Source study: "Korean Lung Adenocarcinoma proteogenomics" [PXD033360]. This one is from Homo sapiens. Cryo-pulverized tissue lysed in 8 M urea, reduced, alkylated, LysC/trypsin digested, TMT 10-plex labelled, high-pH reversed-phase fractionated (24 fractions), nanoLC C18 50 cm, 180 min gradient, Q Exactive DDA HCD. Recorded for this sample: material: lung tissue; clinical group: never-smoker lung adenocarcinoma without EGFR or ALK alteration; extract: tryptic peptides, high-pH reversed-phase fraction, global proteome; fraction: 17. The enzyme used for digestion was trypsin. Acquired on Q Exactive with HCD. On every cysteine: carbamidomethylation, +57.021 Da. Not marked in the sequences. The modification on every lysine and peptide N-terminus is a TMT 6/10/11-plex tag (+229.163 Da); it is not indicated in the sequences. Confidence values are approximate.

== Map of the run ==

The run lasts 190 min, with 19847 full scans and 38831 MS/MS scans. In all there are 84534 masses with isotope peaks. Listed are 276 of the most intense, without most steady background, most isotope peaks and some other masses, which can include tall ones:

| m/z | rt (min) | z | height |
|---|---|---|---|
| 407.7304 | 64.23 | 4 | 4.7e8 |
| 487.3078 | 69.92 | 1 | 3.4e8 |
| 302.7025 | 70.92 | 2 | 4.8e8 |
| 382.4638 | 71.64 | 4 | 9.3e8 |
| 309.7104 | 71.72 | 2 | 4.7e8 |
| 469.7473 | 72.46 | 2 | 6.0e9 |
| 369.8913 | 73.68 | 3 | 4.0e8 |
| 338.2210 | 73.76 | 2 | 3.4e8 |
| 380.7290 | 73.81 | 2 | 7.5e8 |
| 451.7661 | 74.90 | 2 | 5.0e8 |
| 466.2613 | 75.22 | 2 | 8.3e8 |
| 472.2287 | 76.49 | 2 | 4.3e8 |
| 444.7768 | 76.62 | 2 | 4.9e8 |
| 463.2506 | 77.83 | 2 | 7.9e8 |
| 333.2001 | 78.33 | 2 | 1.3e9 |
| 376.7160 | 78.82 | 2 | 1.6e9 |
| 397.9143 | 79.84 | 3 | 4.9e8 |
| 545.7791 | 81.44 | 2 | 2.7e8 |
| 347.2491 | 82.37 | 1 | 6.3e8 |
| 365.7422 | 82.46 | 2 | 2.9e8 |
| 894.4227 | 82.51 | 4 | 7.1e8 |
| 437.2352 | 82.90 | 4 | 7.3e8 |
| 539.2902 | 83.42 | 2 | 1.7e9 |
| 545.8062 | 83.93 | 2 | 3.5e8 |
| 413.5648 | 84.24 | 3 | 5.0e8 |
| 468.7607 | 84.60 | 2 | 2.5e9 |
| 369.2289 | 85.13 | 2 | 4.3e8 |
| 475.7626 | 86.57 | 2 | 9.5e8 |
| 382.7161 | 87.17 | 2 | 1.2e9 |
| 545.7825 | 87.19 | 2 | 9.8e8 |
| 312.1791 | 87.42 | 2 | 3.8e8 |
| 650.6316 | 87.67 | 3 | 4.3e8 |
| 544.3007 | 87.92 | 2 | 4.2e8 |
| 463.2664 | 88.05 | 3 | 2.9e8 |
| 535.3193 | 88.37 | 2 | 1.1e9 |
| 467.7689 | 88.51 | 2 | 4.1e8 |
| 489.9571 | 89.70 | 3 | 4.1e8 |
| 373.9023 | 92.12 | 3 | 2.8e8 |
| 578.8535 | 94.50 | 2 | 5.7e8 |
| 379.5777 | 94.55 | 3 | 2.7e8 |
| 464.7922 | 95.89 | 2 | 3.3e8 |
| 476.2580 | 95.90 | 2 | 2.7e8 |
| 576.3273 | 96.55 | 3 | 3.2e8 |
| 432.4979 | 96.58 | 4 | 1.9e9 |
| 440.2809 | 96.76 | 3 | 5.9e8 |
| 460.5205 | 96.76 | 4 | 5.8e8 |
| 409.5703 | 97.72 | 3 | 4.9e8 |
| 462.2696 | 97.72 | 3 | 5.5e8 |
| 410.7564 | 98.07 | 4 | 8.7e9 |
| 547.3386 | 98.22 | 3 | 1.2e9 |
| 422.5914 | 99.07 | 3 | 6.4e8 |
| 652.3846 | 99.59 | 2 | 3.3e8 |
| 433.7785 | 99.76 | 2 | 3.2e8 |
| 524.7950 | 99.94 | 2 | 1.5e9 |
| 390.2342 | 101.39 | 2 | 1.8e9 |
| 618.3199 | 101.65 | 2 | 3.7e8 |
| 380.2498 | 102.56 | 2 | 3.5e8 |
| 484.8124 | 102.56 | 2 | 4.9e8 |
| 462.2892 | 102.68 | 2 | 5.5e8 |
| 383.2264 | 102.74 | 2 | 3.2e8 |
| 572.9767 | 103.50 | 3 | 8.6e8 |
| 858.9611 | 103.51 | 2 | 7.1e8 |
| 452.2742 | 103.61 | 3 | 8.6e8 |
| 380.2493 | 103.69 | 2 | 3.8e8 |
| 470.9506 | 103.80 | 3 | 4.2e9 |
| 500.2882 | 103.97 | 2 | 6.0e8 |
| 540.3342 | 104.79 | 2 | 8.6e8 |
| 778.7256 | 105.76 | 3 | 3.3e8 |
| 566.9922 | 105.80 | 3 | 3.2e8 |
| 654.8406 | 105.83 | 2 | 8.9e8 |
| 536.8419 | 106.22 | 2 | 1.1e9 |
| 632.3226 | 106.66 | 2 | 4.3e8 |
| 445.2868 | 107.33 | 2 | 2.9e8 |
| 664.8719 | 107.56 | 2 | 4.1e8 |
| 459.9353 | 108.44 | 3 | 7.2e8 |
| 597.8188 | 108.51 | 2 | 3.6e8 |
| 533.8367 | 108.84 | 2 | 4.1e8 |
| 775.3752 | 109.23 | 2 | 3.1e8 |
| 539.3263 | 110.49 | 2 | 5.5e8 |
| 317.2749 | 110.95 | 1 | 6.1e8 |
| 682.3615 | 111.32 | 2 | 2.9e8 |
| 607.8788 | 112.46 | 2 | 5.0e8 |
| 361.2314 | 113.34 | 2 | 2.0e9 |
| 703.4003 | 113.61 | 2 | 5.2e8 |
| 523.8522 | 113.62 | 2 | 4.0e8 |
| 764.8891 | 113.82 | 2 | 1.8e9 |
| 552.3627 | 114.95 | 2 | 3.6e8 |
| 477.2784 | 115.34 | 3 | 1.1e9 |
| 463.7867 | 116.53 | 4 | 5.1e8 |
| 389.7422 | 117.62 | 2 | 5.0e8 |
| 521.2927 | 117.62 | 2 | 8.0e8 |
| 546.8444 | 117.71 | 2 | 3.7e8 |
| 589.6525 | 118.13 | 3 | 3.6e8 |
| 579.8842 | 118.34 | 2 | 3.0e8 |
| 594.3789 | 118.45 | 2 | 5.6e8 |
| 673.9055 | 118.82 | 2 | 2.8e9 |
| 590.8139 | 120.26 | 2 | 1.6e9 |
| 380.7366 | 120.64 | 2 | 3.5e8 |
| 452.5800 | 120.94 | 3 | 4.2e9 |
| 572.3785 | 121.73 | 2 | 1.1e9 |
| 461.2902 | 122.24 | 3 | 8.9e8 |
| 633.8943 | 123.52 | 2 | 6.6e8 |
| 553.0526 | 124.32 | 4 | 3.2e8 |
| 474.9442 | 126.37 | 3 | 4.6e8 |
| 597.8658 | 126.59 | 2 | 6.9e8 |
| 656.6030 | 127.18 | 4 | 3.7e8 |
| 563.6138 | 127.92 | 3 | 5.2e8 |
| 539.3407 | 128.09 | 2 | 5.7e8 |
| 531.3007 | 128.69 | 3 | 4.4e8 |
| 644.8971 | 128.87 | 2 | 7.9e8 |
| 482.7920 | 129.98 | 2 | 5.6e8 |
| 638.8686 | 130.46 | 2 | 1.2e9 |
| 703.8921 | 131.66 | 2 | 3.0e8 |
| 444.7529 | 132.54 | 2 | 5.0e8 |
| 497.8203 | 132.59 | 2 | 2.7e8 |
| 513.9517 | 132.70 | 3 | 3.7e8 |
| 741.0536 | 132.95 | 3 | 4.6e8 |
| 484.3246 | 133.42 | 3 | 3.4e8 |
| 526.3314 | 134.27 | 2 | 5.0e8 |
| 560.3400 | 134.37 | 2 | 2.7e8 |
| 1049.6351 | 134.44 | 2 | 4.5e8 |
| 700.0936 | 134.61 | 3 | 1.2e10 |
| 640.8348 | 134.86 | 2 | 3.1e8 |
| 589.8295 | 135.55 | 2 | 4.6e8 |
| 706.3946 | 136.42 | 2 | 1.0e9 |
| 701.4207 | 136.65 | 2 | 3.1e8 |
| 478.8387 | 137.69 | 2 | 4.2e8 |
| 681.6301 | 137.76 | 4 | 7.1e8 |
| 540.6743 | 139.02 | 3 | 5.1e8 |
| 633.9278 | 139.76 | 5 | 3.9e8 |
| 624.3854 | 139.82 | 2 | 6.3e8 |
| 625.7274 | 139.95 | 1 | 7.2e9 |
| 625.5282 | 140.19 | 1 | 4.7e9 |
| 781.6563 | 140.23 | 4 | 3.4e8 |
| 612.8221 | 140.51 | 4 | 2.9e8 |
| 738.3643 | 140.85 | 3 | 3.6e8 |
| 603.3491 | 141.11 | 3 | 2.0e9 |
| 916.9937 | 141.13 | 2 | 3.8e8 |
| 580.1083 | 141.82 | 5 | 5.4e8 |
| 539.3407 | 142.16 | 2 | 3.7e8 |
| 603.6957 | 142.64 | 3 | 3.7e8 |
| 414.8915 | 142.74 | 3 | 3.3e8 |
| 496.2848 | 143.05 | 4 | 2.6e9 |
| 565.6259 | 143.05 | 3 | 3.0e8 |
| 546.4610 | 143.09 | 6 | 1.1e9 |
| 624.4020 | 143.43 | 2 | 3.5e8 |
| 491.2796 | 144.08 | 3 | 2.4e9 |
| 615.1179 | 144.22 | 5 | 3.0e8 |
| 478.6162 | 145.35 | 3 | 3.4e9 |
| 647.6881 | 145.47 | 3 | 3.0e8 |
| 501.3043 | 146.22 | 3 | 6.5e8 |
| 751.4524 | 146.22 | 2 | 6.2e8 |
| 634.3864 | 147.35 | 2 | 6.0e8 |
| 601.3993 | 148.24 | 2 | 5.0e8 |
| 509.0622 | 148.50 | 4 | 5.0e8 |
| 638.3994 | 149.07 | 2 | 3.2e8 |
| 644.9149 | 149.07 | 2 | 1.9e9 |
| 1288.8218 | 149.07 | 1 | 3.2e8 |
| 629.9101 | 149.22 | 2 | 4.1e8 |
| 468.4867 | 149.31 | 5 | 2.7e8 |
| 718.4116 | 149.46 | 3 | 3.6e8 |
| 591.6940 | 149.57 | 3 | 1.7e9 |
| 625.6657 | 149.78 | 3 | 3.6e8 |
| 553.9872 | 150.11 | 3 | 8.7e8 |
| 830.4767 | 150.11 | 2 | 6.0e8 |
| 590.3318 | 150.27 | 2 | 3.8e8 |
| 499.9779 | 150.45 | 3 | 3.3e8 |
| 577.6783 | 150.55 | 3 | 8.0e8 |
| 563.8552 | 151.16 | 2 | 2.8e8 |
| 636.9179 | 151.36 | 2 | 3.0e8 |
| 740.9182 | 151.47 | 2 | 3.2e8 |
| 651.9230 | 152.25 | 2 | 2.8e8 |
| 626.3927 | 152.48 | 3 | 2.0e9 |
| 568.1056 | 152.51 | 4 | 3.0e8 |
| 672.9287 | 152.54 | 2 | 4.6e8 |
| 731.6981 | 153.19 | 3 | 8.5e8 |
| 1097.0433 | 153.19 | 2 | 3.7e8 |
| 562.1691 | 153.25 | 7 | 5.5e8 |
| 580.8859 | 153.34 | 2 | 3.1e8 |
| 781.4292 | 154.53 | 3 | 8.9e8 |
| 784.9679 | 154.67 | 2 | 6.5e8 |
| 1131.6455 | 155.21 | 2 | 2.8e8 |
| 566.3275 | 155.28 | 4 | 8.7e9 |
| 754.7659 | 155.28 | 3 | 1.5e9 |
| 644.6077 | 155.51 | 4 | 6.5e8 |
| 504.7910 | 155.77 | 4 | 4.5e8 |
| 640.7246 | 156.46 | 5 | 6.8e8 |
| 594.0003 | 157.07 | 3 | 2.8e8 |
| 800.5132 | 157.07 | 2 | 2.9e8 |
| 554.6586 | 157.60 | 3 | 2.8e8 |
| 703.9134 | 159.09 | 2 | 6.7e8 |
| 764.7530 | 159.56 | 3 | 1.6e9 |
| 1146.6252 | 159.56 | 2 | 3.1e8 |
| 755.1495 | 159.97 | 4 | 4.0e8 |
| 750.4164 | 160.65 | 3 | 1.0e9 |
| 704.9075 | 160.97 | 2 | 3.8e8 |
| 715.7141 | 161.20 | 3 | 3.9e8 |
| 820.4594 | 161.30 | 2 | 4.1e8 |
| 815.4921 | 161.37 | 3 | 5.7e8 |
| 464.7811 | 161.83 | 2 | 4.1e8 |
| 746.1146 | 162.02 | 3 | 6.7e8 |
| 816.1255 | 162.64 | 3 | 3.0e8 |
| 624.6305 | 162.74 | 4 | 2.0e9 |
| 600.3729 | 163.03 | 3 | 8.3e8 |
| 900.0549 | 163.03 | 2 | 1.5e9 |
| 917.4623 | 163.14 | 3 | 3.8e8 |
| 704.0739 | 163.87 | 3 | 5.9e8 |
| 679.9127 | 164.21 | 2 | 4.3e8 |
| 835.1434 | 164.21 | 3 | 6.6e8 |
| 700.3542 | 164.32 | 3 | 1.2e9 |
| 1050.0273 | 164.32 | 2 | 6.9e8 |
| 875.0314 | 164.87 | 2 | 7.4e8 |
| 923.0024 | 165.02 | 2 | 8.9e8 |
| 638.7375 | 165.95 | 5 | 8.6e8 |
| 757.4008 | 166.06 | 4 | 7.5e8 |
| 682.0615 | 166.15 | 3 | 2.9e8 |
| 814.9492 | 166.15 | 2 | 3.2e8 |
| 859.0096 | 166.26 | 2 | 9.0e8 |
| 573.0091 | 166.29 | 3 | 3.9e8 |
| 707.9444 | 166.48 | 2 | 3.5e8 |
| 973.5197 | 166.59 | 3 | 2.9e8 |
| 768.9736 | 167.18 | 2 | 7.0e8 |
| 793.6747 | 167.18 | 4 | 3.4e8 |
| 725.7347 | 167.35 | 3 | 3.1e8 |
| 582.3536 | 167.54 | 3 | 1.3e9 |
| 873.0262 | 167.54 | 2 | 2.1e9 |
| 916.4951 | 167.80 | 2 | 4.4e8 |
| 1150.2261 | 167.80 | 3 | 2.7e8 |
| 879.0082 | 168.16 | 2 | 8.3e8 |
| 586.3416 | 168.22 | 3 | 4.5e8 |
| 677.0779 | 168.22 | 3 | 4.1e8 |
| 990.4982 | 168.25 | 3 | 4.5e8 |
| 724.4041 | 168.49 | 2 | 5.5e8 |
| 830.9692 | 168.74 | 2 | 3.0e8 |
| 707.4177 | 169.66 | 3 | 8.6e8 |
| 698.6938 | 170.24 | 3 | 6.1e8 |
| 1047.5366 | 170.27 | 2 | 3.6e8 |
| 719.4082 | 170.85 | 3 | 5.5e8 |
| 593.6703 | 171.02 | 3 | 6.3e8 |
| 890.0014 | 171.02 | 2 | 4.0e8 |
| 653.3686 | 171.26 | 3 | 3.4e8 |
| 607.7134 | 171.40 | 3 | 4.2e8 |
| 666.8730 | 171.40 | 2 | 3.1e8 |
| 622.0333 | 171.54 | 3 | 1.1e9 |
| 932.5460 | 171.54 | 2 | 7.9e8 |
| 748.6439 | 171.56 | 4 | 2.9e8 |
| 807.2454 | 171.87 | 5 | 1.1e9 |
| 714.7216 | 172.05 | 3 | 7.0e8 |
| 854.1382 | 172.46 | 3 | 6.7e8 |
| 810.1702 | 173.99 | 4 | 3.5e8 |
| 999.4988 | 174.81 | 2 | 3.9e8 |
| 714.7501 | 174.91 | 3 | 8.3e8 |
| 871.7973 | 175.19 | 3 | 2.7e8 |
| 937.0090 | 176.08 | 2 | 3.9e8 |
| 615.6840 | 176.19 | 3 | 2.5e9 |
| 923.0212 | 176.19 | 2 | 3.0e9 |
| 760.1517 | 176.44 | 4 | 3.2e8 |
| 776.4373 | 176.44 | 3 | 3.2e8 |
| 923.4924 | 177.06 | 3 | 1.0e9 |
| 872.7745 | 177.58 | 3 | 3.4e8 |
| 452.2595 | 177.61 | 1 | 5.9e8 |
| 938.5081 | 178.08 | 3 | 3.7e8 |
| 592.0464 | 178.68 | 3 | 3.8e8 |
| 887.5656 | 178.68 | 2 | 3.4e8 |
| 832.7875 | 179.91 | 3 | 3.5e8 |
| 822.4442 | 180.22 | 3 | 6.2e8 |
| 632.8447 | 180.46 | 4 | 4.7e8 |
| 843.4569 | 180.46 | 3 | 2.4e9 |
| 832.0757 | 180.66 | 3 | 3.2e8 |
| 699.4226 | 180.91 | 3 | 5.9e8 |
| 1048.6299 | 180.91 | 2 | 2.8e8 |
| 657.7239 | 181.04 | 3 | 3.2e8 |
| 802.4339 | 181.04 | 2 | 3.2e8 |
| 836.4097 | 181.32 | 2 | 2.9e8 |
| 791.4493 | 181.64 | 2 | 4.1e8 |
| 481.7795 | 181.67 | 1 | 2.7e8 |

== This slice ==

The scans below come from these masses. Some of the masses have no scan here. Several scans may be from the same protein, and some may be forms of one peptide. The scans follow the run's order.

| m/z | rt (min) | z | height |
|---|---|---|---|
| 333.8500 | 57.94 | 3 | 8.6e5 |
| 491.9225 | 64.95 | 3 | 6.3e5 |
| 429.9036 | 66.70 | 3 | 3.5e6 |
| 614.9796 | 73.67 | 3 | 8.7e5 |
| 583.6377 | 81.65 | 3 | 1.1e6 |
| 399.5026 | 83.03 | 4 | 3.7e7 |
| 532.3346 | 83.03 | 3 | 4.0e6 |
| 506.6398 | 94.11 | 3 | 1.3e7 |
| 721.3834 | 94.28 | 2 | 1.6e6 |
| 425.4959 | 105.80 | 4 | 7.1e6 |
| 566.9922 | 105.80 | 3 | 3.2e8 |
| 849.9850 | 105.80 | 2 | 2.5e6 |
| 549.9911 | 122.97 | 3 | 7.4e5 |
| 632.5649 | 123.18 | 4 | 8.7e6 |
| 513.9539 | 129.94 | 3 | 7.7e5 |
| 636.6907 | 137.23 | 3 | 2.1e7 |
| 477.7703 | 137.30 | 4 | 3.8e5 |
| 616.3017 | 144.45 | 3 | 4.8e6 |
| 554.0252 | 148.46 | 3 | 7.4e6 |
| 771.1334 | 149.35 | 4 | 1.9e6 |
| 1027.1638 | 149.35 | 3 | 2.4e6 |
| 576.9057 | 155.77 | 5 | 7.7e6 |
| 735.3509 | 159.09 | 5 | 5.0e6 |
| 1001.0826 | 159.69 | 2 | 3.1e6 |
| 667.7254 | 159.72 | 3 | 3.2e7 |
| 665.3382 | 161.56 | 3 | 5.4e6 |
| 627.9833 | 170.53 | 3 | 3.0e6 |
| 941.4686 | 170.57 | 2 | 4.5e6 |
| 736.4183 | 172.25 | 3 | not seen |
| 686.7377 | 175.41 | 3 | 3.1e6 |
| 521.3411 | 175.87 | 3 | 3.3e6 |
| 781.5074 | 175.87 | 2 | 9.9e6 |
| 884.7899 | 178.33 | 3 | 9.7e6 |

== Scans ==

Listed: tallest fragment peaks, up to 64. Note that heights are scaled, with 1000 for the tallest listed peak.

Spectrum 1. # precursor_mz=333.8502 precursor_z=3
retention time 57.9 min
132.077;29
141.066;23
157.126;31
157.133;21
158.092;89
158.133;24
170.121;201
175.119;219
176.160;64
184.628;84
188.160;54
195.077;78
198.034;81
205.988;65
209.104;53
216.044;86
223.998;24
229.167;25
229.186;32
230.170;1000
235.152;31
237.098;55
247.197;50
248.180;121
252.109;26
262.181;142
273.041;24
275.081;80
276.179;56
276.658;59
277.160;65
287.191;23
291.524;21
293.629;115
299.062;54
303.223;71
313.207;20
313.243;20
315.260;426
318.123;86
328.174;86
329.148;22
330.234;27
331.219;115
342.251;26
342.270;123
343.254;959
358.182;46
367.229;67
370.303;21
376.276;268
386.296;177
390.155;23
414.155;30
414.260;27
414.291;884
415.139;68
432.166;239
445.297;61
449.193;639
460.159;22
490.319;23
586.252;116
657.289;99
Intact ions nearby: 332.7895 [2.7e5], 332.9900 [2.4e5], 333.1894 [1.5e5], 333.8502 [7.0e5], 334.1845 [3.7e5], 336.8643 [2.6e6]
Proposed peptides: unknown

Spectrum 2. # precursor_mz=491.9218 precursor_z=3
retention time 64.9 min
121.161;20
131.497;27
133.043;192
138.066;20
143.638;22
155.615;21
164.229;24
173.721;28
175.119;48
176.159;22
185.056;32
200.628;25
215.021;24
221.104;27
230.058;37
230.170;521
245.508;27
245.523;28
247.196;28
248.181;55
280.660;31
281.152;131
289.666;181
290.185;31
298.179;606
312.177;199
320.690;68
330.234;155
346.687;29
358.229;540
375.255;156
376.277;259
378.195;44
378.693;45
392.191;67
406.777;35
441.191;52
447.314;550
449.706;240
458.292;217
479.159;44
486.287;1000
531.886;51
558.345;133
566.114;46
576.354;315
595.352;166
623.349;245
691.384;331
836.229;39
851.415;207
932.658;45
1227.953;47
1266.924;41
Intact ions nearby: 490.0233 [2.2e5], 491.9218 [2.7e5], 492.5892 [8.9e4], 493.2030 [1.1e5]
Proposed peptides:
1. QQHCDEAK: 0.99
Source protein: Large ribosomal subunit protein uL1 (RPL10A, P62906)
Explained peaks: 133.043 -> immonium C(cam), 230.170 -> whole tag, 312.177 -> b3++, 330.234 -> a1, 358.229 -> b1, 376.277 -> y1, 392.191 -> b4++, 441.191 -> b5-NH3++, 447.314 -> y2, 449.706 -> b5++, 458.292 -> a2, 486.287 -> b2, 558.345 -> y3-H2O, 576.354 -> y3, 595.352 -> a3, 623.349 -> b3, 691.384 -> y4, 851.415 -> y5

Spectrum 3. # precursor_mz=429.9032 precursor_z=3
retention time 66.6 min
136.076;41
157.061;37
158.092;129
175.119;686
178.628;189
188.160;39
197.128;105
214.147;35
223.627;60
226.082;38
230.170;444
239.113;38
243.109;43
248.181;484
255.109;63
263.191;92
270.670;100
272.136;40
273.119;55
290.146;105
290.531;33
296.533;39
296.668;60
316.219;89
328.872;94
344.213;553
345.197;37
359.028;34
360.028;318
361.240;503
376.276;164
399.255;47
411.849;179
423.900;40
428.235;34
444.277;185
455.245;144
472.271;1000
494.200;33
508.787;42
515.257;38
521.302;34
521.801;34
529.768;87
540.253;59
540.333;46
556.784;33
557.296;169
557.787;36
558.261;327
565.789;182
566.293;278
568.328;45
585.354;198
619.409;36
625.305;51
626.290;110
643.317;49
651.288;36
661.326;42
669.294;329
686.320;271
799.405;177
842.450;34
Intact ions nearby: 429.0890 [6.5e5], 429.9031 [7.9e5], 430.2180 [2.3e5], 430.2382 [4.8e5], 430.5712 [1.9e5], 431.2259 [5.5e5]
Proposed peptides:
1. NQLQERDR: 0.90
Source protein: Protein Hook homolog 3 (HOOK3, Q86VS8)
Explained peaks: 158.092 -> y1-NH3, 175.119 -> y1, 223.627 -> y3++, 230.170 -> whole tag, 272.136 -> y2-H2O, 273.119 -> y2-NH3, 290.146 -> y2, 316.219 -> a1, 344.213 -> b1, 423.900 -> prec-H2O+++, 428.235 -> y3-H2O, 444.277 -> a2, 455.245 -> b2-NH3, 472.271 -> b2, 557.296 -> b7++, 558.261 -> y4-NH3, 568.328 -> b3-NH3, 585.354 -> b3, 686.320 -> y5-NH3, 799.405 -> y6-NH3, 842.450 -> b5

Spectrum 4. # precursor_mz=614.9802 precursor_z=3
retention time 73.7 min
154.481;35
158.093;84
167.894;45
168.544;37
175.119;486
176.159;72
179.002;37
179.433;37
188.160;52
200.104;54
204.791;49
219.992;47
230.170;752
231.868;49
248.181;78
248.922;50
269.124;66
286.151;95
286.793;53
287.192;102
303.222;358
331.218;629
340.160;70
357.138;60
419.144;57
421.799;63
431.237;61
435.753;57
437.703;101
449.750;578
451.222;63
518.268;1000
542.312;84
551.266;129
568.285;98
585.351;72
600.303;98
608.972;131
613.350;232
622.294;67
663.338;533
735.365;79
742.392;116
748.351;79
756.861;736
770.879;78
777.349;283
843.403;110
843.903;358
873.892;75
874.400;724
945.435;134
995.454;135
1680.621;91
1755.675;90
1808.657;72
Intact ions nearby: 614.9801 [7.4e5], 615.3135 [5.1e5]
Proposed peptides:
1. TPGGAERAPGSDSGAQR: 0.99
Source protein: KICSTOR complex protein SZT2 (SZT2, Q5T011)
Explained peaks: 158.093 -> y1-NH3, 175.119 -> y1, 200.104 -> int. AQ, 230.170 -> whole tag, 286.151 -> y2-NH3, 303.222 -> a1, 331.218 -> b1, 357.138 -> int. PGSD, 431.237 -> y4, 437.703 -> y9++, 449.750 -> b7++, 518.268 -> y5, 542.312 -> b4, 551.266 -> y11++, 568.285 -> int. PGGAER, 585.351 -> a5, 608.972 -> prec-H2O+++, 613.350 -> b5, 663.338 -> b12++, 735.365 -> b14++, 742.392 -> b6, 748.351 -> y16-NH3++, 756.861 -> y16++, 770.879 -> b15++, 777.349 -> y8, 874.400 -> y9, 945.435 -> y10

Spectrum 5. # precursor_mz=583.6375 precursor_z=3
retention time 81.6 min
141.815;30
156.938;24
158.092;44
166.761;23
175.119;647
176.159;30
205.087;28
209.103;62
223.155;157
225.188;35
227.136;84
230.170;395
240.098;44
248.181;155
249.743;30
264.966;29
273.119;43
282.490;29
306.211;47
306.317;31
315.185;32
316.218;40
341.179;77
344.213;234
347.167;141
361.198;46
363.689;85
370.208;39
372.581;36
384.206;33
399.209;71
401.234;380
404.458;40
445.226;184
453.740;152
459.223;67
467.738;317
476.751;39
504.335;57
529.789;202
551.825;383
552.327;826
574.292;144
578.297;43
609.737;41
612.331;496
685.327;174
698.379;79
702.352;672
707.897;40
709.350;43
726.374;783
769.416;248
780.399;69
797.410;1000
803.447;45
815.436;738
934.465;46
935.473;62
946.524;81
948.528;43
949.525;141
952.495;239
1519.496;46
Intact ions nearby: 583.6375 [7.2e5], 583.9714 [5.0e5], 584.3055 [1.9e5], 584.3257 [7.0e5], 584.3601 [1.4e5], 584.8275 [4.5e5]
Proposed peptides:
1. NGPNNAHIQQVGDR: 0.99
Source protein: Clathrin heavy chain 1 (CLTC, Q00610) (or a close relative)
Explained peaks: 158.092 -> y1-NH3, 175.119 -> y1, 209.103 -> int. AH, 230.170 -> whole tag, 273.119 -> y2-NH3, 316.218 -> a1, 344.213 -> b1, 347.167 -> y3, 370.208 -> int. IQQ, 384.206 -> b2-NH3, 401.234 -> b2, 459.223 -> b7-NH3++, 467.738 -> b7++, 476.751 -> y8++, 574.292 -> y5, 612.331 -> b4, 685.327 -> y6-NH3, 698.379 -> a5, 702.352 -> y6, 709.350 -> b5-NH3, 726.374 -> b5, 769.416 -> a6, 797.410 -> b6, 815.436 -> y7, 934.465 -> b7, 935.473 -> y8-NH3, 952.495 -> y8

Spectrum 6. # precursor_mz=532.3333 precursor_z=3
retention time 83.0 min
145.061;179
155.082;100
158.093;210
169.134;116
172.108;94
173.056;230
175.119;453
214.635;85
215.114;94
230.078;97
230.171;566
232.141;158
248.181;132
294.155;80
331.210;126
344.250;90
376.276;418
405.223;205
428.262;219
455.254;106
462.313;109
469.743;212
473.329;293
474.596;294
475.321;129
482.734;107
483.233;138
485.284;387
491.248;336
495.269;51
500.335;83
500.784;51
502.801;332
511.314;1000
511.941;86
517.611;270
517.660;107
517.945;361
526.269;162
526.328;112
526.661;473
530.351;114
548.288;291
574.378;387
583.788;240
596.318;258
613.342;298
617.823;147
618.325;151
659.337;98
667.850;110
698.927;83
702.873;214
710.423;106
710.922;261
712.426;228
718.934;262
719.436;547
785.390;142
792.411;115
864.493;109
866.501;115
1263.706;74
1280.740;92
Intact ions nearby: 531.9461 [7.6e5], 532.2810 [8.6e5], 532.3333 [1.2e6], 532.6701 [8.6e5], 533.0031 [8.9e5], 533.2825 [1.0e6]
Proposed peptides:
1. RKYDTPK: 0.85
Source protein: Translocon-associated protein subunit beta (SSR2, P43308)
Explained peaks: 230.171 -> whole tag, 376.276 -> y1, 473.329 -> y2, 502.801 -> b4-NH3++, 511.314 -> b4++, 526.328 -> prec-H2O+++, 526.661 -> prec-NH3+++, 574.378 -> y3

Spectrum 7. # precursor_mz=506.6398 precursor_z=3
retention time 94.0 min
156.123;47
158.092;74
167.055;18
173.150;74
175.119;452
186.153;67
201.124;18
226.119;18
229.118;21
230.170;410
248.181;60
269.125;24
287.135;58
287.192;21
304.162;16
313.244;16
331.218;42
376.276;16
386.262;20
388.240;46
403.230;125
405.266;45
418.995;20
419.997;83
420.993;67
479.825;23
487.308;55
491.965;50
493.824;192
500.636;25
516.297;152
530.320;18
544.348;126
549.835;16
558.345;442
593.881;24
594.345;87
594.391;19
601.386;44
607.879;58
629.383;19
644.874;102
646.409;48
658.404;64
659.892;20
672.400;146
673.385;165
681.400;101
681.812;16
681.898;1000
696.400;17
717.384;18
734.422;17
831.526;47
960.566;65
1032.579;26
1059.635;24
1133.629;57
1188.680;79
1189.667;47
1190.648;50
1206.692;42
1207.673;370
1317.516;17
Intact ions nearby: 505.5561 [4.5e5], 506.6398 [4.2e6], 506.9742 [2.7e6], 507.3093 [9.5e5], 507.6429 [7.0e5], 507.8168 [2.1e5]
Proposed peptides:
1. TGQIKEVER: 0.99
Source protein: Clathrin heavy chain 1 (CLTC, Q00610) (or a close relative)
Explained peaks: 158.092 -> y1-NH3, 175.119 -> y1, 230.170 -> whole tag, 287.135 -> y2-NH3, 304.162 -> y2, 331.218 -> b1, 388.240 -> b2, 403.230 -> y3, 493.824 -> b5++, 500.636 -> prec-H2O+++, 516.297 -> b3, 549.835 -> b6-NH3++, 558.345 -> b6++, 594.345 -> y8++, 601.386 -> a4, 607.879 -> b7++, 629.383 -> b4, 672.400 -> b8++

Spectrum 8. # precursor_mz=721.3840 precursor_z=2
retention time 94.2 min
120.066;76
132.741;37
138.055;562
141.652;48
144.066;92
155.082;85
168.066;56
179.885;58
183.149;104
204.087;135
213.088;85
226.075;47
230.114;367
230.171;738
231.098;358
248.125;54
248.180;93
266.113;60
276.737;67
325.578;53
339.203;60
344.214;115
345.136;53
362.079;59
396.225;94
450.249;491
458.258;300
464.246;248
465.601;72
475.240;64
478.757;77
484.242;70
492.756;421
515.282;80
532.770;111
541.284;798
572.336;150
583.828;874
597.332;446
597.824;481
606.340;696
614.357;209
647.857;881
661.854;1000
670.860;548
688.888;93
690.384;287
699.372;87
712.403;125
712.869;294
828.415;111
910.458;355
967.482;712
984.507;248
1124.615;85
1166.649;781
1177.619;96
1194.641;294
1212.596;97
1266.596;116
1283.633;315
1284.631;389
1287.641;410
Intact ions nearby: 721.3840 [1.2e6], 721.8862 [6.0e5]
Proposed peptides:
1. NNRPSEGPLQT: 0.99
Source protein: Clathrin heavy chain 1 (CLTC, Q00610)
Explained peaks: 120.066 -> y1, 155.082 -> int. GP, 230.114 -> y2-H2O, 230.171 -> whole tag, 231.098 -> y2-NH3, 248.125 -> y2, 339.203 -> int. PLQ, 344.214 -> b1, 396.225 -> int. GPLQ, 458.258 -> b2, 464.246 -> b6++, 484.242 -> b7-NH3++, 492.756 -> b7++, 515.282 -> y5, 532.770 -> b8-NH3++, 541.284 -> b8++, 597.332 -> b3-NH3, 597.824 -> b9++, 614.357 -> b3, 661.854 -> b10++, 712.869 -> prec-NH3++, 828.415 -> y8, 910.458 -> b6-NH3, 967.482 -> b7-NH3, 984.507 -> b7, 1166.649 -> a9, 1177.619 -> b9-NH3, 1194.641 -> b9

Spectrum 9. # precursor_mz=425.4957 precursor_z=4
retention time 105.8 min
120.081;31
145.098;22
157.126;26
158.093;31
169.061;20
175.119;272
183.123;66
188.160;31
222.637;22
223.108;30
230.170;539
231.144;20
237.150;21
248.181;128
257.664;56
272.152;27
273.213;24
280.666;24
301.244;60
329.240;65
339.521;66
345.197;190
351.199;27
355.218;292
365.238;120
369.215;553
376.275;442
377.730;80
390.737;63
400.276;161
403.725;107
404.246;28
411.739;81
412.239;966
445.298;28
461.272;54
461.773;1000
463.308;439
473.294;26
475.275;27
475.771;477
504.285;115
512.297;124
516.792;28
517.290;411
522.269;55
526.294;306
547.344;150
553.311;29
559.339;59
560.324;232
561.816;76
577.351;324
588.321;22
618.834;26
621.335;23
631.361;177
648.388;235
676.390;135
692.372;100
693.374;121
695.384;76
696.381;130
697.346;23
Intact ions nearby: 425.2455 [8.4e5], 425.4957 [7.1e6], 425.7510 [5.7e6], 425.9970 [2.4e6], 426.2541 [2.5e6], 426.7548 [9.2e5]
Proposed peptides:
1. VAFEFWQVSK: 0.99
Source protein: Low density lipoprotein receptor adapter protein 1 (LDLRAP1, Q5SW96)
Explained peaks: 120.081 -> immonium F, 230.170 -> whole tag, 301.244 -> a1, 329.240 -> b1, 376.275 -> y1, 400.276 -> b2, 445.298 -> y2-H2O, 463.308 -> y2, 512.297 -> y6++, 547.344 -> b3, 648.388 -> a4, 676.390 -> b4

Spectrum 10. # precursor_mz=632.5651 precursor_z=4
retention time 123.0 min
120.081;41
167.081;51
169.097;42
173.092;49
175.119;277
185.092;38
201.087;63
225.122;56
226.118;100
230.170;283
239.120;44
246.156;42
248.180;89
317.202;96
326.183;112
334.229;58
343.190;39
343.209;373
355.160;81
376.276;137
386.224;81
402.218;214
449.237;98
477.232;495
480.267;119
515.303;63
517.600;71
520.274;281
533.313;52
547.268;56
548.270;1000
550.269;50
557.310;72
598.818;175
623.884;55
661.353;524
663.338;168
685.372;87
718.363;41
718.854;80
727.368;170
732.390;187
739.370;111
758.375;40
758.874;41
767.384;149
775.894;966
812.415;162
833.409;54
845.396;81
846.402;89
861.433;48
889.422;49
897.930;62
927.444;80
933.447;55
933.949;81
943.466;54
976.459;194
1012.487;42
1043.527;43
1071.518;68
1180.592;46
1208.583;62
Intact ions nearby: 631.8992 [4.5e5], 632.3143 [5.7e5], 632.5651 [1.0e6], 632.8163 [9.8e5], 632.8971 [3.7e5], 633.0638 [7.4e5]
Proposed peptides:
1. SCALAEDPQELRDGFQHPAR via the M+1 peak: 0.99
Source protein: Cell division cycle and apoptosis regulator protein 1 (CCAR1, Q8IX12)
Explained peaks: 120.081 -> immonium F, 169.097 -> int. PA, 173.092 -> int. AE-CO, 175.119 -> y1, 201.087 -> int. AE, 226.118 -> int. PQ, 230.170 -> whole tag, 246.156 -> y2, 317.202 -> b1, 326.183 -> y3-NH3, 343.209 -> y3, 355.160 -> int. PQE, 449.237 -> a2, 477.232 -> b2, 480.267 -> y4, 517.600 -> y13+++, 520.274 -> a3, 548.270 -> b3, 598.818 -> y10++, 661.353 -> b4, 663.338 -> y11++, 718.363 -> y12-H2O++, 718.854 -> y12-NH3++, 727.368 -> y12++, 732.390 -> b5, 739.370 -> int. PQELRD, 767.384 -> y13-NH3++, 775.894 -> y13++, 812.415 -> y7, 833.409 -> y14++, 861.433 -> b6, 889.422 -> y15-NH3++, 897.930 -> y15++, 927.444 -> y8, 933.447 -> y16++, 933.949 -> y16++ isotope, 976.459 -> b7

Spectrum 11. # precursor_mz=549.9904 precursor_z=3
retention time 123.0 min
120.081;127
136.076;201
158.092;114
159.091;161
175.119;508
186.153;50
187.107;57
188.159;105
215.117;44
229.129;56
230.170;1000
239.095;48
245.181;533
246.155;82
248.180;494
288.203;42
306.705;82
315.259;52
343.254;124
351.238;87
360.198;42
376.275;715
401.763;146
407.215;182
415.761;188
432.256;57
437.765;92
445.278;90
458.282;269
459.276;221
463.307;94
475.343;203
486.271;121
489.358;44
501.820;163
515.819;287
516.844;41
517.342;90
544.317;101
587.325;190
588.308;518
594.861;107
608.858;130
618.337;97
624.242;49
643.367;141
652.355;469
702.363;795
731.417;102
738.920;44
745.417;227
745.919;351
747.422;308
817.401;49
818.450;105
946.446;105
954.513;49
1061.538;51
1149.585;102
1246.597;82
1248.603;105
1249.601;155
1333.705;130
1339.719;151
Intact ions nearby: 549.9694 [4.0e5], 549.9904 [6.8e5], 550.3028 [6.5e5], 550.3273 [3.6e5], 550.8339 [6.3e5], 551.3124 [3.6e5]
Proposed peptides:
1. KNESLWSVAR: 0.99
Source protein: Glycerol-3-phosphate acyltransferase 1, mitochondrial (GPAM, Q9HCL2)
Explained peaks: 158.092 -> y1-NH3, 159.091 -> immonium W, 175.119 -> y1, 229.129 -> y2-NH3, 230.170 -> whole tag, 246.155 -> y2, 351.238 -> b2++, 415.761 -> b3++, 432.256 -> y4, 459.276 -> b4++, 486.271 -> int. LWSV, 515.819 -> b5++, 544.317 -> prec-NH3+++, 608.858 -> b6++, 618.337 -> y5, 643.367 -> b7-H2O++, 731.417 -> y6, 818.450 -> y7, 1061.538 -> y9

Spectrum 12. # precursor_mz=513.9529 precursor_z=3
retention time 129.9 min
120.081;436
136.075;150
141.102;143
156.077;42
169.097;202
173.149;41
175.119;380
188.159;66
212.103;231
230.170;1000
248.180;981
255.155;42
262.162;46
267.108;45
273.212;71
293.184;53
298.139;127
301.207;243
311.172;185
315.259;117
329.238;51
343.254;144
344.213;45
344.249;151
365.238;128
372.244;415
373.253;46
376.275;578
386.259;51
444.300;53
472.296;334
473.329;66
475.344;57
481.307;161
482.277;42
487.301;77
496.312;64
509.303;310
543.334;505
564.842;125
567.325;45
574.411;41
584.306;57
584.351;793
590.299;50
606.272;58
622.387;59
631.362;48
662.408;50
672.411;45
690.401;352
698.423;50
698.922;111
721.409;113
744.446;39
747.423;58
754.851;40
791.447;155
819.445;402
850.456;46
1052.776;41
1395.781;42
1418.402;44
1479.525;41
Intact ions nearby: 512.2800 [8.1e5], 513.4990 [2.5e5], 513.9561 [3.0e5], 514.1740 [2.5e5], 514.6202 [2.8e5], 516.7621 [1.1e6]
Proposed peptides:
1. LEAFEHPNVVR: 0.99
Source protein: Cyclin-dependent kinase 4 (CDK4, P11802)
Explained peaks: 120.081 -> immonium F, 175.119 -> y1, 230.170 -> whole tag, 311.172 -> int. PNV, 315.259 -> a1, 343.254 -> b1, 373.253 -> y3, 444.300 -> a2, 472.296 -> b2, 487.301 -> y4, 543.334 -> b3, 567.325 -> y5-NH3, 584.306 -> b8++, 584.351 -> y5, 590.299 -> y10-H2O++, 662.408 -> a4, 690.401 -> b4, 721.409 -> y6, 791.447 -> a5, 819.445 -> b5, 850.456 -> y7

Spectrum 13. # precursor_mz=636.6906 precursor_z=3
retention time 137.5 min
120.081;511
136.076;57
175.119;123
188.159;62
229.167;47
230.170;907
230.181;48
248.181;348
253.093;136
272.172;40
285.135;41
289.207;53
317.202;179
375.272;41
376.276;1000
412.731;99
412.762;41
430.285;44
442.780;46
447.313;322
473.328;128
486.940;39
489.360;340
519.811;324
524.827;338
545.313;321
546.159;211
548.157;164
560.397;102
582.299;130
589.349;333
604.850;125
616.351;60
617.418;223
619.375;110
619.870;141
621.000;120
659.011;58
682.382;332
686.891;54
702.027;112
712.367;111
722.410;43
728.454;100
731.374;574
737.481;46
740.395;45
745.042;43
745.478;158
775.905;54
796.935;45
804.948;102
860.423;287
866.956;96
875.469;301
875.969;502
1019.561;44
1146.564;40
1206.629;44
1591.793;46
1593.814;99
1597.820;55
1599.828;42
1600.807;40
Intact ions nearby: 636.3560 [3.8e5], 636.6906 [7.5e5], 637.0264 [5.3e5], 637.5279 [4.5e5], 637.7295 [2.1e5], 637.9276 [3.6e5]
Proposed peptides:
1. SLDADEFRQGLAK: 0.99
Source protein: Calcyphosin (CAPS, Q13938)
Explained peaks: 120.081 -> immonium F, 230.170 -> whole tag, 289.207 -> a1, 317.202 -> b1, 376.276 -> y1, 430.285 -> b2, 442.780 -> y6-NH3++, 447.313 -> y2, 524.827 -> y7++, 545.313 -> b3, 560.397 -> y3, 582.299 -> b8++, 589.349 -> y8++, 616.351 -> b4, 617.418 -> y4, 682.382 -> y10++, 728.454 -> y5-NH3, 731.374 -> b5, 745.478 -> y5, 860.423 -> b6, 1146.564 -> b8-NH3

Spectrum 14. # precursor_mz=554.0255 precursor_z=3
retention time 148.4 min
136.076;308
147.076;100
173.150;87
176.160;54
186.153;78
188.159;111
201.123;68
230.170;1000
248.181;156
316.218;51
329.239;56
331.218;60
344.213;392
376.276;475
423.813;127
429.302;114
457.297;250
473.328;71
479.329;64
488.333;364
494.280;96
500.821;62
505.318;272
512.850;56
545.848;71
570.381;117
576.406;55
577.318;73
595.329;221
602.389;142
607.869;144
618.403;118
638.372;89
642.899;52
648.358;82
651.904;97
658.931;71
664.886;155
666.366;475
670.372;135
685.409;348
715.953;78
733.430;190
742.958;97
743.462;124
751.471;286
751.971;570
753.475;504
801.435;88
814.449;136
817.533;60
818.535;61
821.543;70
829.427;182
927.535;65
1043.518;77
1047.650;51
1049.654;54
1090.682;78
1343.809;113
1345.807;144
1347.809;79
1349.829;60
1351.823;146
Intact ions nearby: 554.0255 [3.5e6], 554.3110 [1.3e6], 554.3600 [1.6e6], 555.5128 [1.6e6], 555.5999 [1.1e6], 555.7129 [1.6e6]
Proposed peptides:
1. NILDELKK: 0.50
2. NILDEIKK: 0.50
Source protein: ASNSD1 upstream open reading frame protein (ASDURF, L0R819) (or a close relative)
Explained peaks (top candidate): 230.170 -> whole tag, 316.218 -> a1, 344.213 -> b1, 376.276 -> y1, 423.813 -> y3++, 429.302 -> a2, 457.297 -> b2, 479.329 -> y4-H2O++, 488.333 -> y4++, 545.848 -> y5++, 570.381 -> b3, 602.389 -> y6++, 642.899 -> b7++, 658.931 -> y7++, 685.409 -> b4, 814.449 -> b5, 927.535 -> b6, 1090.682 -> y5
Looks chimeric with: TYTAYVDLEK/3 at m/z 554.31, with 494.280 -> b2, 505.318 -> y2, 595.329 -> b3, 618.403 -> y3, 666.366 -> b4, 733.430 -> y4, 829.427 -> b5, 1043.518 -> b7

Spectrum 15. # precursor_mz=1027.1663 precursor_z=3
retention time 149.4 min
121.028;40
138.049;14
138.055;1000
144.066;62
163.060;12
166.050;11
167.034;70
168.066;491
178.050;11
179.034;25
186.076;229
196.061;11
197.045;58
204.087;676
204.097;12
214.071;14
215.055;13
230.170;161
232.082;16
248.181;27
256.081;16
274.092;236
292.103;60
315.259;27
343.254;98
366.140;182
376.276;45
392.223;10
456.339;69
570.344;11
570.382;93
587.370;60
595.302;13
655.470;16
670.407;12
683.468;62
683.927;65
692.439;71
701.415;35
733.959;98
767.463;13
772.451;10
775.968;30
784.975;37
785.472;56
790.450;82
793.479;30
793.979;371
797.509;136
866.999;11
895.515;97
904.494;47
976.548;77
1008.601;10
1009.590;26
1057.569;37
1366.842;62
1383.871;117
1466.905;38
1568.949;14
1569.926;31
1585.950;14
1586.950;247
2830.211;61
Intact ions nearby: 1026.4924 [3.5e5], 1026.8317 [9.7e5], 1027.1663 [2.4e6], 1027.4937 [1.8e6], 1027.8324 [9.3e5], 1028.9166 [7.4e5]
Proposed peptides:
1. LLNINPN[Glycan:HexNAc3Hex4Fuc1NeuAc1]K via the M+1 peak: 0.90
Source protein: Lysosome-associated membrane glycoprotein 1 (LAMP1, P11279)
Explained peaks: 138.055 -> HexNAc fragment oxonium, 144.066 -> HexNAc fragment oxonium, 168.066 -> HexNAc-2H2O oxonium, 186.076 -> HexNAc-H2O oxonium, 204.087 -> HexNAc oxonium, 230.170 -> whole tag, 274.092 -> NeuAc-H2O oxonium, 292.103 -> NeuAc oxonium, 315.259 -> a1, 343.254 -> b1, 366.140 -> HexHexNAc oxonium, 376.276 -> y1, 456.339 -> b2, 570.344 -> y3-NH3, 570.382 -> b3, 587.370 -> y3, 655.470 -> a4, 683.468 -> b4, 692.439 -> Y0++, 701.415 -> y4, 793.979 -> Y1++, 797.509 -> b5, 895.515 -> Y2++, 976.548 -> Y3++, 1008.601 -> b7, 1057.569 -> Y4++, 1383.871 -> Y0, 1586.950 -> Y1

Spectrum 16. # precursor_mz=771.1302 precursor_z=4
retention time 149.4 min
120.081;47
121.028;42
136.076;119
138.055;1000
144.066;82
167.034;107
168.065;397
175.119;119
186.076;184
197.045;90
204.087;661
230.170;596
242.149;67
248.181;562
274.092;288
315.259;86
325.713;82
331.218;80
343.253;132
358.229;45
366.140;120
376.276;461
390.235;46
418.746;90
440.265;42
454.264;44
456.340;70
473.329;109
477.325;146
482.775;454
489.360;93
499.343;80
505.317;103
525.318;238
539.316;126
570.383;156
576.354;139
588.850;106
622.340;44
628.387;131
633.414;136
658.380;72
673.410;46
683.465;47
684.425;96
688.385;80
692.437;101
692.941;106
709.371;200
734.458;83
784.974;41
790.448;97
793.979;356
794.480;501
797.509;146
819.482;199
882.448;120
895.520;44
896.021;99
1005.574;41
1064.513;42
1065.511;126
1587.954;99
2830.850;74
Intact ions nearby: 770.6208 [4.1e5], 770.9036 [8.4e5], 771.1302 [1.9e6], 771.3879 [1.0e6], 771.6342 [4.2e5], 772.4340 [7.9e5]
Proposed peptides:
1. LLNINPNK with an N-glycan of about 1696 Da, composition not settled, taking the precursor as the M+2 isotope peak: 0.90
Source protein: Lysosome-associated membrane glycoprotein 1 (LAMP1, P11279)
Explained peaks: 138.055 -> HexNAc fragment oxonium, 144.066 -> HexNAc fragment oxonium, 168.065 -> HexNAc-2H2O oxonium, 186.076 -> HexNAc-H2O oxonium, 204.087 -> HexNAc oxonium, 230.170 -> whole tag, 315.259 -> a1, 343.253 -> b1, 366.140 -> HexHexNAc oxonium, 376.276 -> y1, 456.340 -> b2, 570.383 -> b3, 683.465 -> b4, 692.437 -> Y0++, 692.941 -> Y0++ isotope, 793.979 -> Y1++, 794.480 -> Y1++ isotope, 797.509 -> b5, 895.520 -> Y2++

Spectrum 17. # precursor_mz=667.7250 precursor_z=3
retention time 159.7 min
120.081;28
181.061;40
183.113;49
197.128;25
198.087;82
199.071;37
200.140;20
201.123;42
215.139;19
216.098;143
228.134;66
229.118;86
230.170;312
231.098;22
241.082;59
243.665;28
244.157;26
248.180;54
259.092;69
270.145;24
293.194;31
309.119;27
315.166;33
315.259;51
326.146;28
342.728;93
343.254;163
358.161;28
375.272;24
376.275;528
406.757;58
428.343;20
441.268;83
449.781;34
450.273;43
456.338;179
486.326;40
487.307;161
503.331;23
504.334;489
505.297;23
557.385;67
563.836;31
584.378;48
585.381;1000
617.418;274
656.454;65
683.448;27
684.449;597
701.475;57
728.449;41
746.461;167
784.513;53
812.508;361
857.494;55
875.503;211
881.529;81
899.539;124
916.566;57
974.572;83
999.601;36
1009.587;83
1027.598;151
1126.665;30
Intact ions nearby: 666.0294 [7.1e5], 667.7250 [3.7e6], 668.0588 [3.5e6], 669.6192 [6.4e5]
Proposed peptides:
1. LLEVQSQVEELQK: 0.99
Source protein: Protein Hook homolog 3 (HOOK3, Q86VS8)
Explained peaks: 198.087 -> int. QS-H2O, 200.140 -> int. VQ-CO, 201.123 -> int. EV-CO, 216.098 -> int. QS, 228.134 -> int. VQ, 229.118 -> int. EV, 230.170 -> whole tag, 231.098 -> int. EE-CO, 241.082 -> int. EE-H2O, 244.157 -> y2-NH3++, 259.092 -> int. EE, 315.166 -> int. VQS, 315.259 -> a1, 343.254 -> b1, 358.161 -> int. VEE, 376.275 -> y1, 428.343 -> a2, 456.338 -> b2, 486.326 -> y2-H2O, 487.307 -> y2-NH3, 504.334 -> y2, 557.385 -> a3, 585.381 -> b3, 617.418 -> y3, 656.454 -> a4, 684.449 -> b4, 728.449 -> y4-H2O, 746.461 -> y4, 784.513 -> a5, 812.508 -> b5, 857.494 -> y5-H2O, 875.503 -> y5, 881.529 -> b6-H2O, 899.539 -> b6, 974.572 -> y6, 999.601 -> a7, 1009.587 -> b7-H2O, 1027.598 -> b7, 1126.665 -> b8

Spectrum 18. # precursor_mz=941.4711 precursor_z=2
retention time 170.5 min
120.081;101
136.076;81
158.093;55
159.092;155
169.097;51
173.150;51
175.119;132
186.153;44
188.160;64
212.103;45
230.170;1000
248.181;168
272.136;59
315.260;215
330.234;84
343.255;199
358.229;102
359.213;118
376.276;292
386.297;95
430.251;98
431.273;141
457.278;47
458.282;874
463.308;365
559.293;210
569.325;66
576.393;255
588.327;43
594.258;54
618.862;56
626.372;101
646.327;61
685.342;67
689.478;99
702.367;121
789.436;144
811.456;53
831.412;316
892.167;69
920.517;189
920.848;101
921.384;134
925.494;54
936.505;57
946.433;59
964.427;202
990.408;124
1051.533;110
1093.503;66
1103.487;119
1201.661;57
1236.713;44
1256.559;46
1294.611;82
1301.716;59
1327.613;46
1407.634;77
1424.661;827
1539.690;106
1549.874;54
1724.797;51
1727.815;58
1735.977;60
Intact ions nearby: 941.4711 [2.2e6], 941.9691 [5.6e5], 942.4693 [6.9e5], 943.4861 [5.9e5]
Proposed peptides:
1. IDPAYFDENWLNR: 0.99
Source protein: Protein Hook homolog 3 (HOOK3, Q86VS8)
Explained peaks: 120.081 -> immonium F, 136.076 -> immonium Y, 158.093 -> y1-NH3, 159.092 -> immonium W, 169.097 -> int. PA, 175.119 -> y1, 230.170 -> whole tag, 272.136 -> y2-NH3, 315.260 -> a1, 343.255 -> b1, 458.282 -> b2, 588.327 -> y4, 594.258 -> int. PAYFD, 626.372 -> b4, 685.342 -> y5-NH3, 702.367 -> y5, 789.436 -> b5, 831.412 -> y6, 936.505 -> b6, 946.433 -> y7, 1051.533 -> b7, 1093.503 -> y8, 1294.611 -> b9, 1327.613 -> y10, 1407.634 -> y11-NH3, 1424.661 -> y11, 1539.690 -> y12

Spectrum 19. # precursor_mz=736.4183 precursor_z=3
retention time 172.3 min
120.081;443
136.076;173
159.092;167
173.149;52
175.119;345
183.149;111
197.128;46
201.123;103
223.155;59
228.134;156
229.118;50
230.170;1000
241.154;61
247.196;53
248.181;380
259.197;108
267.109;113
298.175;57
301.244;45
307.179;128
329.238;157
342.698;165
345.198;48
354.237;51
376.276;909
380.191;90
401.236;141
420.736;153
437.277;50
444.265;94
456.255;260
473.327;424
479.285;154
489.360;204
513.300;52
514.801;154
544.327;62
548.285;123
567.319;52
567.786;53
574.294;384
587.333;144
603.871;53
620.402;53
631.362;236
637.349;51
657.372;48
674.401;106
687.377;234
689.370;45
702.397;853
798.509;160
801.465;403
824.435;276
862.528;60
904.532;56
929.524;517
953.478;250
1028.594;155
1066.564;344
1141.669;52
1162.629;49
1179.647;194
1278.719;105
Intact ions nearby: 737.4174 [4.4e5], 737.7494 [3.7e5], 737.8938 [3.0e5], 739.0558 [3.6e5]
Proposed peptides:
1. VNTSAVQVLIEHIGNLDR: 0.99
Source protein: Clathrin heavy chain 1 (CLTC, Q00610)
Explained peaks: 175.119 -> y1, 230.170 -> whole tag, 301.244 -> a1, 329.238 -> b1, 380.191 -> int. IEH, 544.327 -> b3, 574.294 -> y5, 631.362 -> b4, 674.401 -> a5, 687.377 -> y6, 702.397 -> b5, 801.465 -> b6, 824.435 -> y7, 929.524 -> b7, 953.478 -> y8, 1028.594 -> b8, 1066.564 -> y9, 1141.669 -> b9, 1162.629 -> y10-NH3, 1179.647 -> y10, 1278.719 -> y11

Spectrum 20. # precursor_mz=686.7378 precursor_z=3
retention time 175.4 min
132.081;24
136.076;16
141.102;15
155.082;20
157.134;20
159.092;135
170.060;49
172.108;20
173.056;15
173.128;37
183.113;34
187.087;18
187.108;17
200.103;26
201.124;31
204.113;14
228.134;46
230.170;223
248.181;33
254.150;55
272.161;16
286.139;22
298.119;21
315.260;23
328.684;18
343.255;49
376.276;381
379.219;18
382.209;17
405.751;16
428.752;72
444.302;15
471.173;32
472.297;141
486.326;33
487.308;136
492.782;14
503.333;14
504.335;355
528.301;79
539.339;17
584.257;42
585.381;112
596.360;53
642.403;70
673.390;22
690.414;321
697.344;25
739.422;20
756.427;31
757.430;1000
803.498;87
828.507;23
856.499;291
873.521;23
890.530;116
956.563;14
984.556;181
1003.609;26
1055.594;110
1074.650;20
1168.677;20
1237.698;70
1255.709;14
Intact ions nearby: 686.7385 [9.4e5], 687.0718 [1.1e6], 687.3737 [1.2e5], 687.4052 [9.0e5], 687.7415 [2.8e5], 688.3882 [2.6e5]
Proposed peptides:
1. LELGDVQALSLWQK: 0.99
Source protein: Probable arginine--tRNA ligase, mitochondrial (RARS2, Q5T160)
Explained peaks: 159.092 -> immonium W, 172.108 -> int. QA-CO, 173.056 -> int. GD, 173.128 -> int. LS-CO, 183.113 -> int. LS-H2O, 200.103 -> int. QA, 201.124 -> int. LS, 228.134 -> int. VQ, 230.170 -> whole tag, 254.150 -> int. ALS-H2O, 272.161 -> int. ALS, 286.139 -> int. LGD, 315.260 -> a1, 343.255 -> b1, 376.276 -> y1, 444.302 -> a2, 472.297 -> b2, 486.326 -> y2-H2O, 487.308 -> y2-NH3, 504.335 -> y2, 585.381 -> b3, 642.403 -> b4, 673.390 -> y3-NH3, 690.414 -> y3, 739.422 -> b5-H2O, 757.430 -> b5, 803.498 -> y4, 828.507 -> a6, 856.499 -> b6, 890.530 -> y5, 956.563 -> a7, 984.556 -> b7, 1003.609 -> y6, 1055.594 -> b8, 1074.650 -> y7, 1168.677 -> b9, 1237.698 -> b10-H2O, 1255.709 -> b10

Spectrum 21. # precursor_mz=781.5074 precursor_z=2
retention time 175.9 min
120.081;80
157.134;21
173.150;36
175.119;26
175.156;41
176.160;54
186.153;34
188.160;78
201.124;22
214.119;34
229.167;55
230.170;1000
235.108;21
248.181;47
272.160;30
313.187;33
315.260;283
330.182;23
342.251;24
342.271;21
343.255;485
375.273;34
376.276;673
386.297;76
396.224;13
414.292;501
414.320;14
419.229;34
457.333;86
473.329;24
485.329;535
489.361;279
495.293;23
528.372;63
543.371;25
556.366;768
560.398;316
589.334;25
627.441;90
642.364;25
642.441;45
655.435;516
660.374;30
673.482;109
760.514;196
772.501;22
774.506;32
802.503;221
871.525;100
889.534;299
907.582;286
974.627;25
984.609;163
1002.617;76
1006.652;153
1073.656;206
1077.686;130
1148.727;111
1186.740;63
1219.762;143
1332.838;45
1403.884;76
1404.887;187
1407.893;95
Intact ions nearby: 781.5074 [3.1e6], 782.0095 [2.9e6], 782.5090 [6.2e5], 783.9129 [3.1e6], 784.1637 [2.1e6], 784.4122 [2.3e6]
Proposed peptides:
1. LAAAVFSLAIK: 0.99
Source protein: Outer mitochondrial transmembrane helix translocase (ATAD1, Q8NBU5)
Explained peaks: 120.081 -> immonium F, 201.124 -> int. SL, 214.119 -> int. AAA, 230.170 -> whole tag, 235.108 -> int. FS, 272.160 -> int. SLA, 313.187 -> int. AAAV, 315.260 -> a1, 343.255 -> b1, 376.276 -> y1, 386.297 -> a2, 414.292 -> b2, 419.229 -> int. FSLA, 457.333 -> a3, 485.329 -> b3, 489.361 -> y2, 528.372 -> a4, 543.371 -> y3-NH3, 556.366 -> b4, 560.398 -> y3, 627.441 -> a5, 655.435 -> b5, 673.482 -> y4, 760.514 -> y5, 772.501 -> prec-H2O++, 774.506 -> a6, 802.503 -> b6, 871.525 -> b7-H2O, 889.534 -> b7, 907.582 -> y6, 974.627 -> a8, 984.609 -> b8-H2O, 1002.617 -> b8, 1006.652 -> y7, 1073.656 -> b9, 1077.686 -> y8, 1148.727 -> y9, 1186.740 -> b10, 1219.762 -> y10

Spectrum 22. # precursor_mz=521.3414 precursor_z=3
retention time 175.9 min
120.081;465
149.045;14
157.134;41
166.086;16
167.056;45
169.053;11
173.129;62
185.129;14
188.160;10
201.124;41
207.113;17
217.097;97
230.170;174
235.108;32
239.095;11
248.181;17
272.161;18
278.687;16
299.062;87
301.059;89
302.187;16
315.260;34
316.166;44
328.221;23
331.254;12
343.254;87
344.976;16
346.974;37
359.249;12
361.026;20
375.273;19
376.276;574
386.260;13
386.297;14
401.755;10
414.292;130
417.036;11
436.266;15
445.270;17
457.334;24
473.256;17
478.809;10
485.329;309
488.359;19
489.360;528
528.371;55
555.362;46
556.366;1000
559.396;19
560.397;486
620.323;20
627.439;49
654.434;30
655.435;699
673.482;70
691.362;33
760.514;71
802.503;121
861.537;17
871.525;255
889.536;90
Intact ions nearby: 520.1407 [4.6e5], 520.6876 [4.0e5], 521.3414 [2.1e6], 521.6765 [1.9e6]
Same neutral mass as scan 21, at another charge and at about the same time. Shared peaks include that scan's b5, b6, b7, y1, y2, y3, y4 and y5.
Proposed peptides:
1. LAAAVFSLAIK: 0.99
Source protein: Outer mitochondrial transmembrane helix translocase (ATAD1, Q8NBU5)
Explained peaks: 120.081 -> immonium F, 157.134 -> int. LA-CO, 173.129 -> int. SL-CO, 185.129 -> int. LA, 201.124 -> int. SL, 207.113 -> int. FS-CO, 217.097 -> int. FS-H2O, 230.170 -> whole tag, 235.108 -> int. FS, 272.161 -> int. SLA, 315.260 -> a1, 343.254 -> b1, 359.249 -> y1-NH3, 376.276 -> y1, 386.297 -> a2, 414.292 -> b2, 457.334 -> a3, 485.329 -> b3, 489.360 -> y2, 528.371 -> a4, 556.366 -> b4, 560.397 -> y3, 627.439 -> a5, 655.435 -> b5, 673.482 -> y4, 760.514 -> y5, 802.503 -> b6, 861.537 -> a7, 871.525 -> b7-H2O, 889.536 -> b7

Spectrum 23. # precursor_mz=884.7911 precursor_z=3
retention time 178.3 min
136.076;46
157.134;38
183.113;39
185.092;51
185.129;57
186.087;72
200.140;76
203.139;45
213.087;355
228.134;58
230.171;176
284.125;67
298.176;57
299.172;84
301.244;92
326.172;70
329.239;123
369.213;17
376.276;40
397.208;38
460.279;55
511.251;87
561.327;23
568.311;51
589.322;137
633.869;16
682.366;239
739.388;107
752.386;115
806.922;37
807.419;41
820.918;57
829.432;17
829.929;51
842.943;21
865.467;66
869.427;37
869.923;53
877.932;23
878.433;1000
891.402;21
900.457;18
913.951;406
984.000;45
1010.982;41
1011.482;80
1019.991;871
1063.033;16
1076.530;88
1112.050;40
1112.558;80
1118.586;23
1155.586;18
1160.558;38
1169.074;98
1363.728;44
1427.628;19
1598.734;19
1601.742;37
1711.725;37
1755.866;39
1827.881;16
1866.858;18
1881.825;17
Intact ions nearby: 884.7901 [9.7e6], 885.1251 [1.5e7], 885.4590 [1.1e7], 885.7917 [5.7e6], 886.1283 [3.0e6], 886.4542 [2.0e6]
Proposed peptides:
1. VMEYINRLDNYDAPDIANIAI: 0.99
Source protein: Clathrin heavy chain 1 (CLTC, Q00610)
Explained peaks: 136.076 -> immonium Y, 185.092 -> int. PD-CO, 185.129 -> y2-H2O, 186.087 -> int. AN, 200.140 -> int. IN-CO, 203.139 -> y2, 213.087 -> int. PD, 228.134 -> int. IN, 230.171 -> whole tag, 284.125 -> int. DAP, 299.172 -> int. IAN, 301.244 -> a1, 326.172 -> int. PDI, 329.239 -> b1, 397.208 -> int. APDI, 460.279 -> b2, 511.251 -> int. PDIAN, 561.327 -> a3, 568.311 -> b7++, 589.322 -> b3, 682.366 -> b9++, 739.388 -> b10++, 752.386 -> b4, 820.918 -> b11++, 865.467 -> b5, 869.427 -> b12-H2O++, 869.923 -> b12-NH3++, 878.433 -> b12++, 913.951 -> b13++, 1010.982 -> b15-H2O++, 1011.482 -> b15-NH3++, 1019.991 -> b15++, 1076.530 -> b16++, 1112.050 -> b17++, 1112.558 -> b17++ isotope, 1118.586 -> b7-NH3, 1160.558 -> b18-NH3++, 1169.074 -> b18++, 1363.728 -> b9, 1755.866 -> b12

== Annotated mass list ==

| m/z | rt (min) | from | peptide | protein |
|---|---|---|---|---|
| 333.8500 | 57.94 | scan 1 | unknown | - |
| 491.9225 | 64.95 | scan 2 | QQHCDEAK | RPL10A |
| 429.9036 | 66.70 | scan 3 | NQLQERDR | HOOK3 |
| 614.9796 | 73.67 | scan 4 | TPGGAERAPGSDSGAQR | SZT2 |
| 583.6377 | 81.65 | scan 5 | NGPNNAHIQQVGDR | CLTC (or a close relative) |
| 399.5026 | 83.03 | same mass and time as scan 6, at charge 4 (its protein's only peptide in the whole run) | RKYDTPK | SSR2 (rests on one peptide) |
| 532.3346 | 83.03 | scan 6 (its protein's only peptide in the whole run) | RKYDTPK | SSR2 (rests on one peptide) |
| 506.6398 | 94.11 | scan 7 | TGQIKEVER | CLTC (or a close relative) |
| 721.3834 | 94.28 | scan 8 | NNRPSEGPLQT | CLTC |
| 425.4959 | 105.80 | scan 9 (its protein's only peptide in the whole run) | VAFEFWQVSK | LDLRAP1 (rests on one peptide) |
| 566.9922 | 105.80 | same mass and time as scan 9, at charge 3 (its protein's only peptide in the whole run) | VAFEFWQVSK | LDLRAP1 (rests on one peptide) |
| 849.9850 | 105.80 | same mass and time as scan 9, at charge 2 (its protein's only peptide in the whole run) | VAFEFWQVSK | LDLRAP1 (rests on one peptide) |
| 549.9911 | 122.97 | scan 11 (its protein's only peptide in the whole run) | KNESLWSVAR | GPAM (rests on one peptide) |
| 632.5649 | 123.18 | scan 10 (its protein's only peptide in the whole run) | SCALAEDPQELRDGFQHPAR via the M+1 peak | CCAR1 (rests on one peptide) |
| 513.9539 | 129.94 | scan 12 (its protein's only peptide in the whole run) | LEAFEHPNVVR | CDK4 (rests on one peptide) |
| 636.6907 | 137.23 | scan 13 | SLDADEFRQGLAK | CAPS |
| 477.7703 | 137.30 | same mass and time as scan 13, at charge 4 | SLDADEFRQGLAK | CAPS |
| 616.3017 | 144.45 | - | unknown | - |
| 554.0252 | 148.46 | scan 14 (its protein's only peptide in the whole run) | NILDELKK (I or L uncertain) | ASDURF (or a close relative) (rests on one peptide) |
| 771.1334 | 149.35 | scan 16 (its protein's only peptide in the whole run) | LLNINPNK, glycosylated (about 1696 Da of glycan, composition uncertain), taking the precursor as the M+2 isotope peak | LAMP1 (rests on one peptide) |
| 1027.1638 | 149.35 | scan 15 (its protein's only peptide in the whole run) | LLNINPN[Glycan:HexNAc3Hex4Fuc1NeuAc1]K via the M+1 peak | LAMP1 (rests on one peptide) |
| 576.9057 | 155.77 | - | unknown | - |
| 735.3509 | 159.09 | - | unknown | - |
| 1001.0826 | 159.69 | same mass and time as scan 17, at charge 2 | LLEVQSQVEELQK | HOOK3 |
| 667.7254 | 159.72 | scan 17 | LLEVQSQVEELQK | HOOK3 |
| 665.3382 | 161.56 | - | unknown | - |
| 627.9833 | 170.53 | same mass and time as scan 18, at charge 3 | IDPAYFDENWLNR | HOOK3 |
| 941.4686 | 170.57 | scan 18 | IDPAYFDENWLNR | HOOK3 |
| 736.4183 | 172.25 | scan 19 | VNTSAVQVLIEHIGNLDR | CLTC |
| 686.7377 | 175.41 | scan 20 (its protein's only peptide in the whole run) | LELGDVQALSLWQK | RARS2 (rests on one peptide) |
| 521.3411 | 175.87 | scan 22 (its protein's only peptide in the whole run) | LAAAVFSLAIK | ATAD1 (rests on one peptide) |
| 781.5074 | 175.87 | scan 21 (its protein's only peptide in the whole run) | LAAAVFSLAIK | ATAD1 (rests on one peptide) |
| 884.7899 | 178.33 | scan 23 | VMEYINRLDNYDAPDIANIAI | CLTC |

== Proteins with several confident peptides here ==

- Scans 3, 17 and 18: 3 peptides of Protein Hook homolog 3 (HOOK3, Q86VS8). These scans cover residues 48-60, 517-529 and 635-642 of its 718 residues.
- Scans 5, 7, 8, 19 and 23: 5 peptides of Clathrin heavy chain 1 (CLTC, Q00610). These scans cover residues 572-582, 738-746, 1040-1060, 1077-1094 and 1191-1204 of its 1675 residues. 2 of the peptides could also come from a close relative.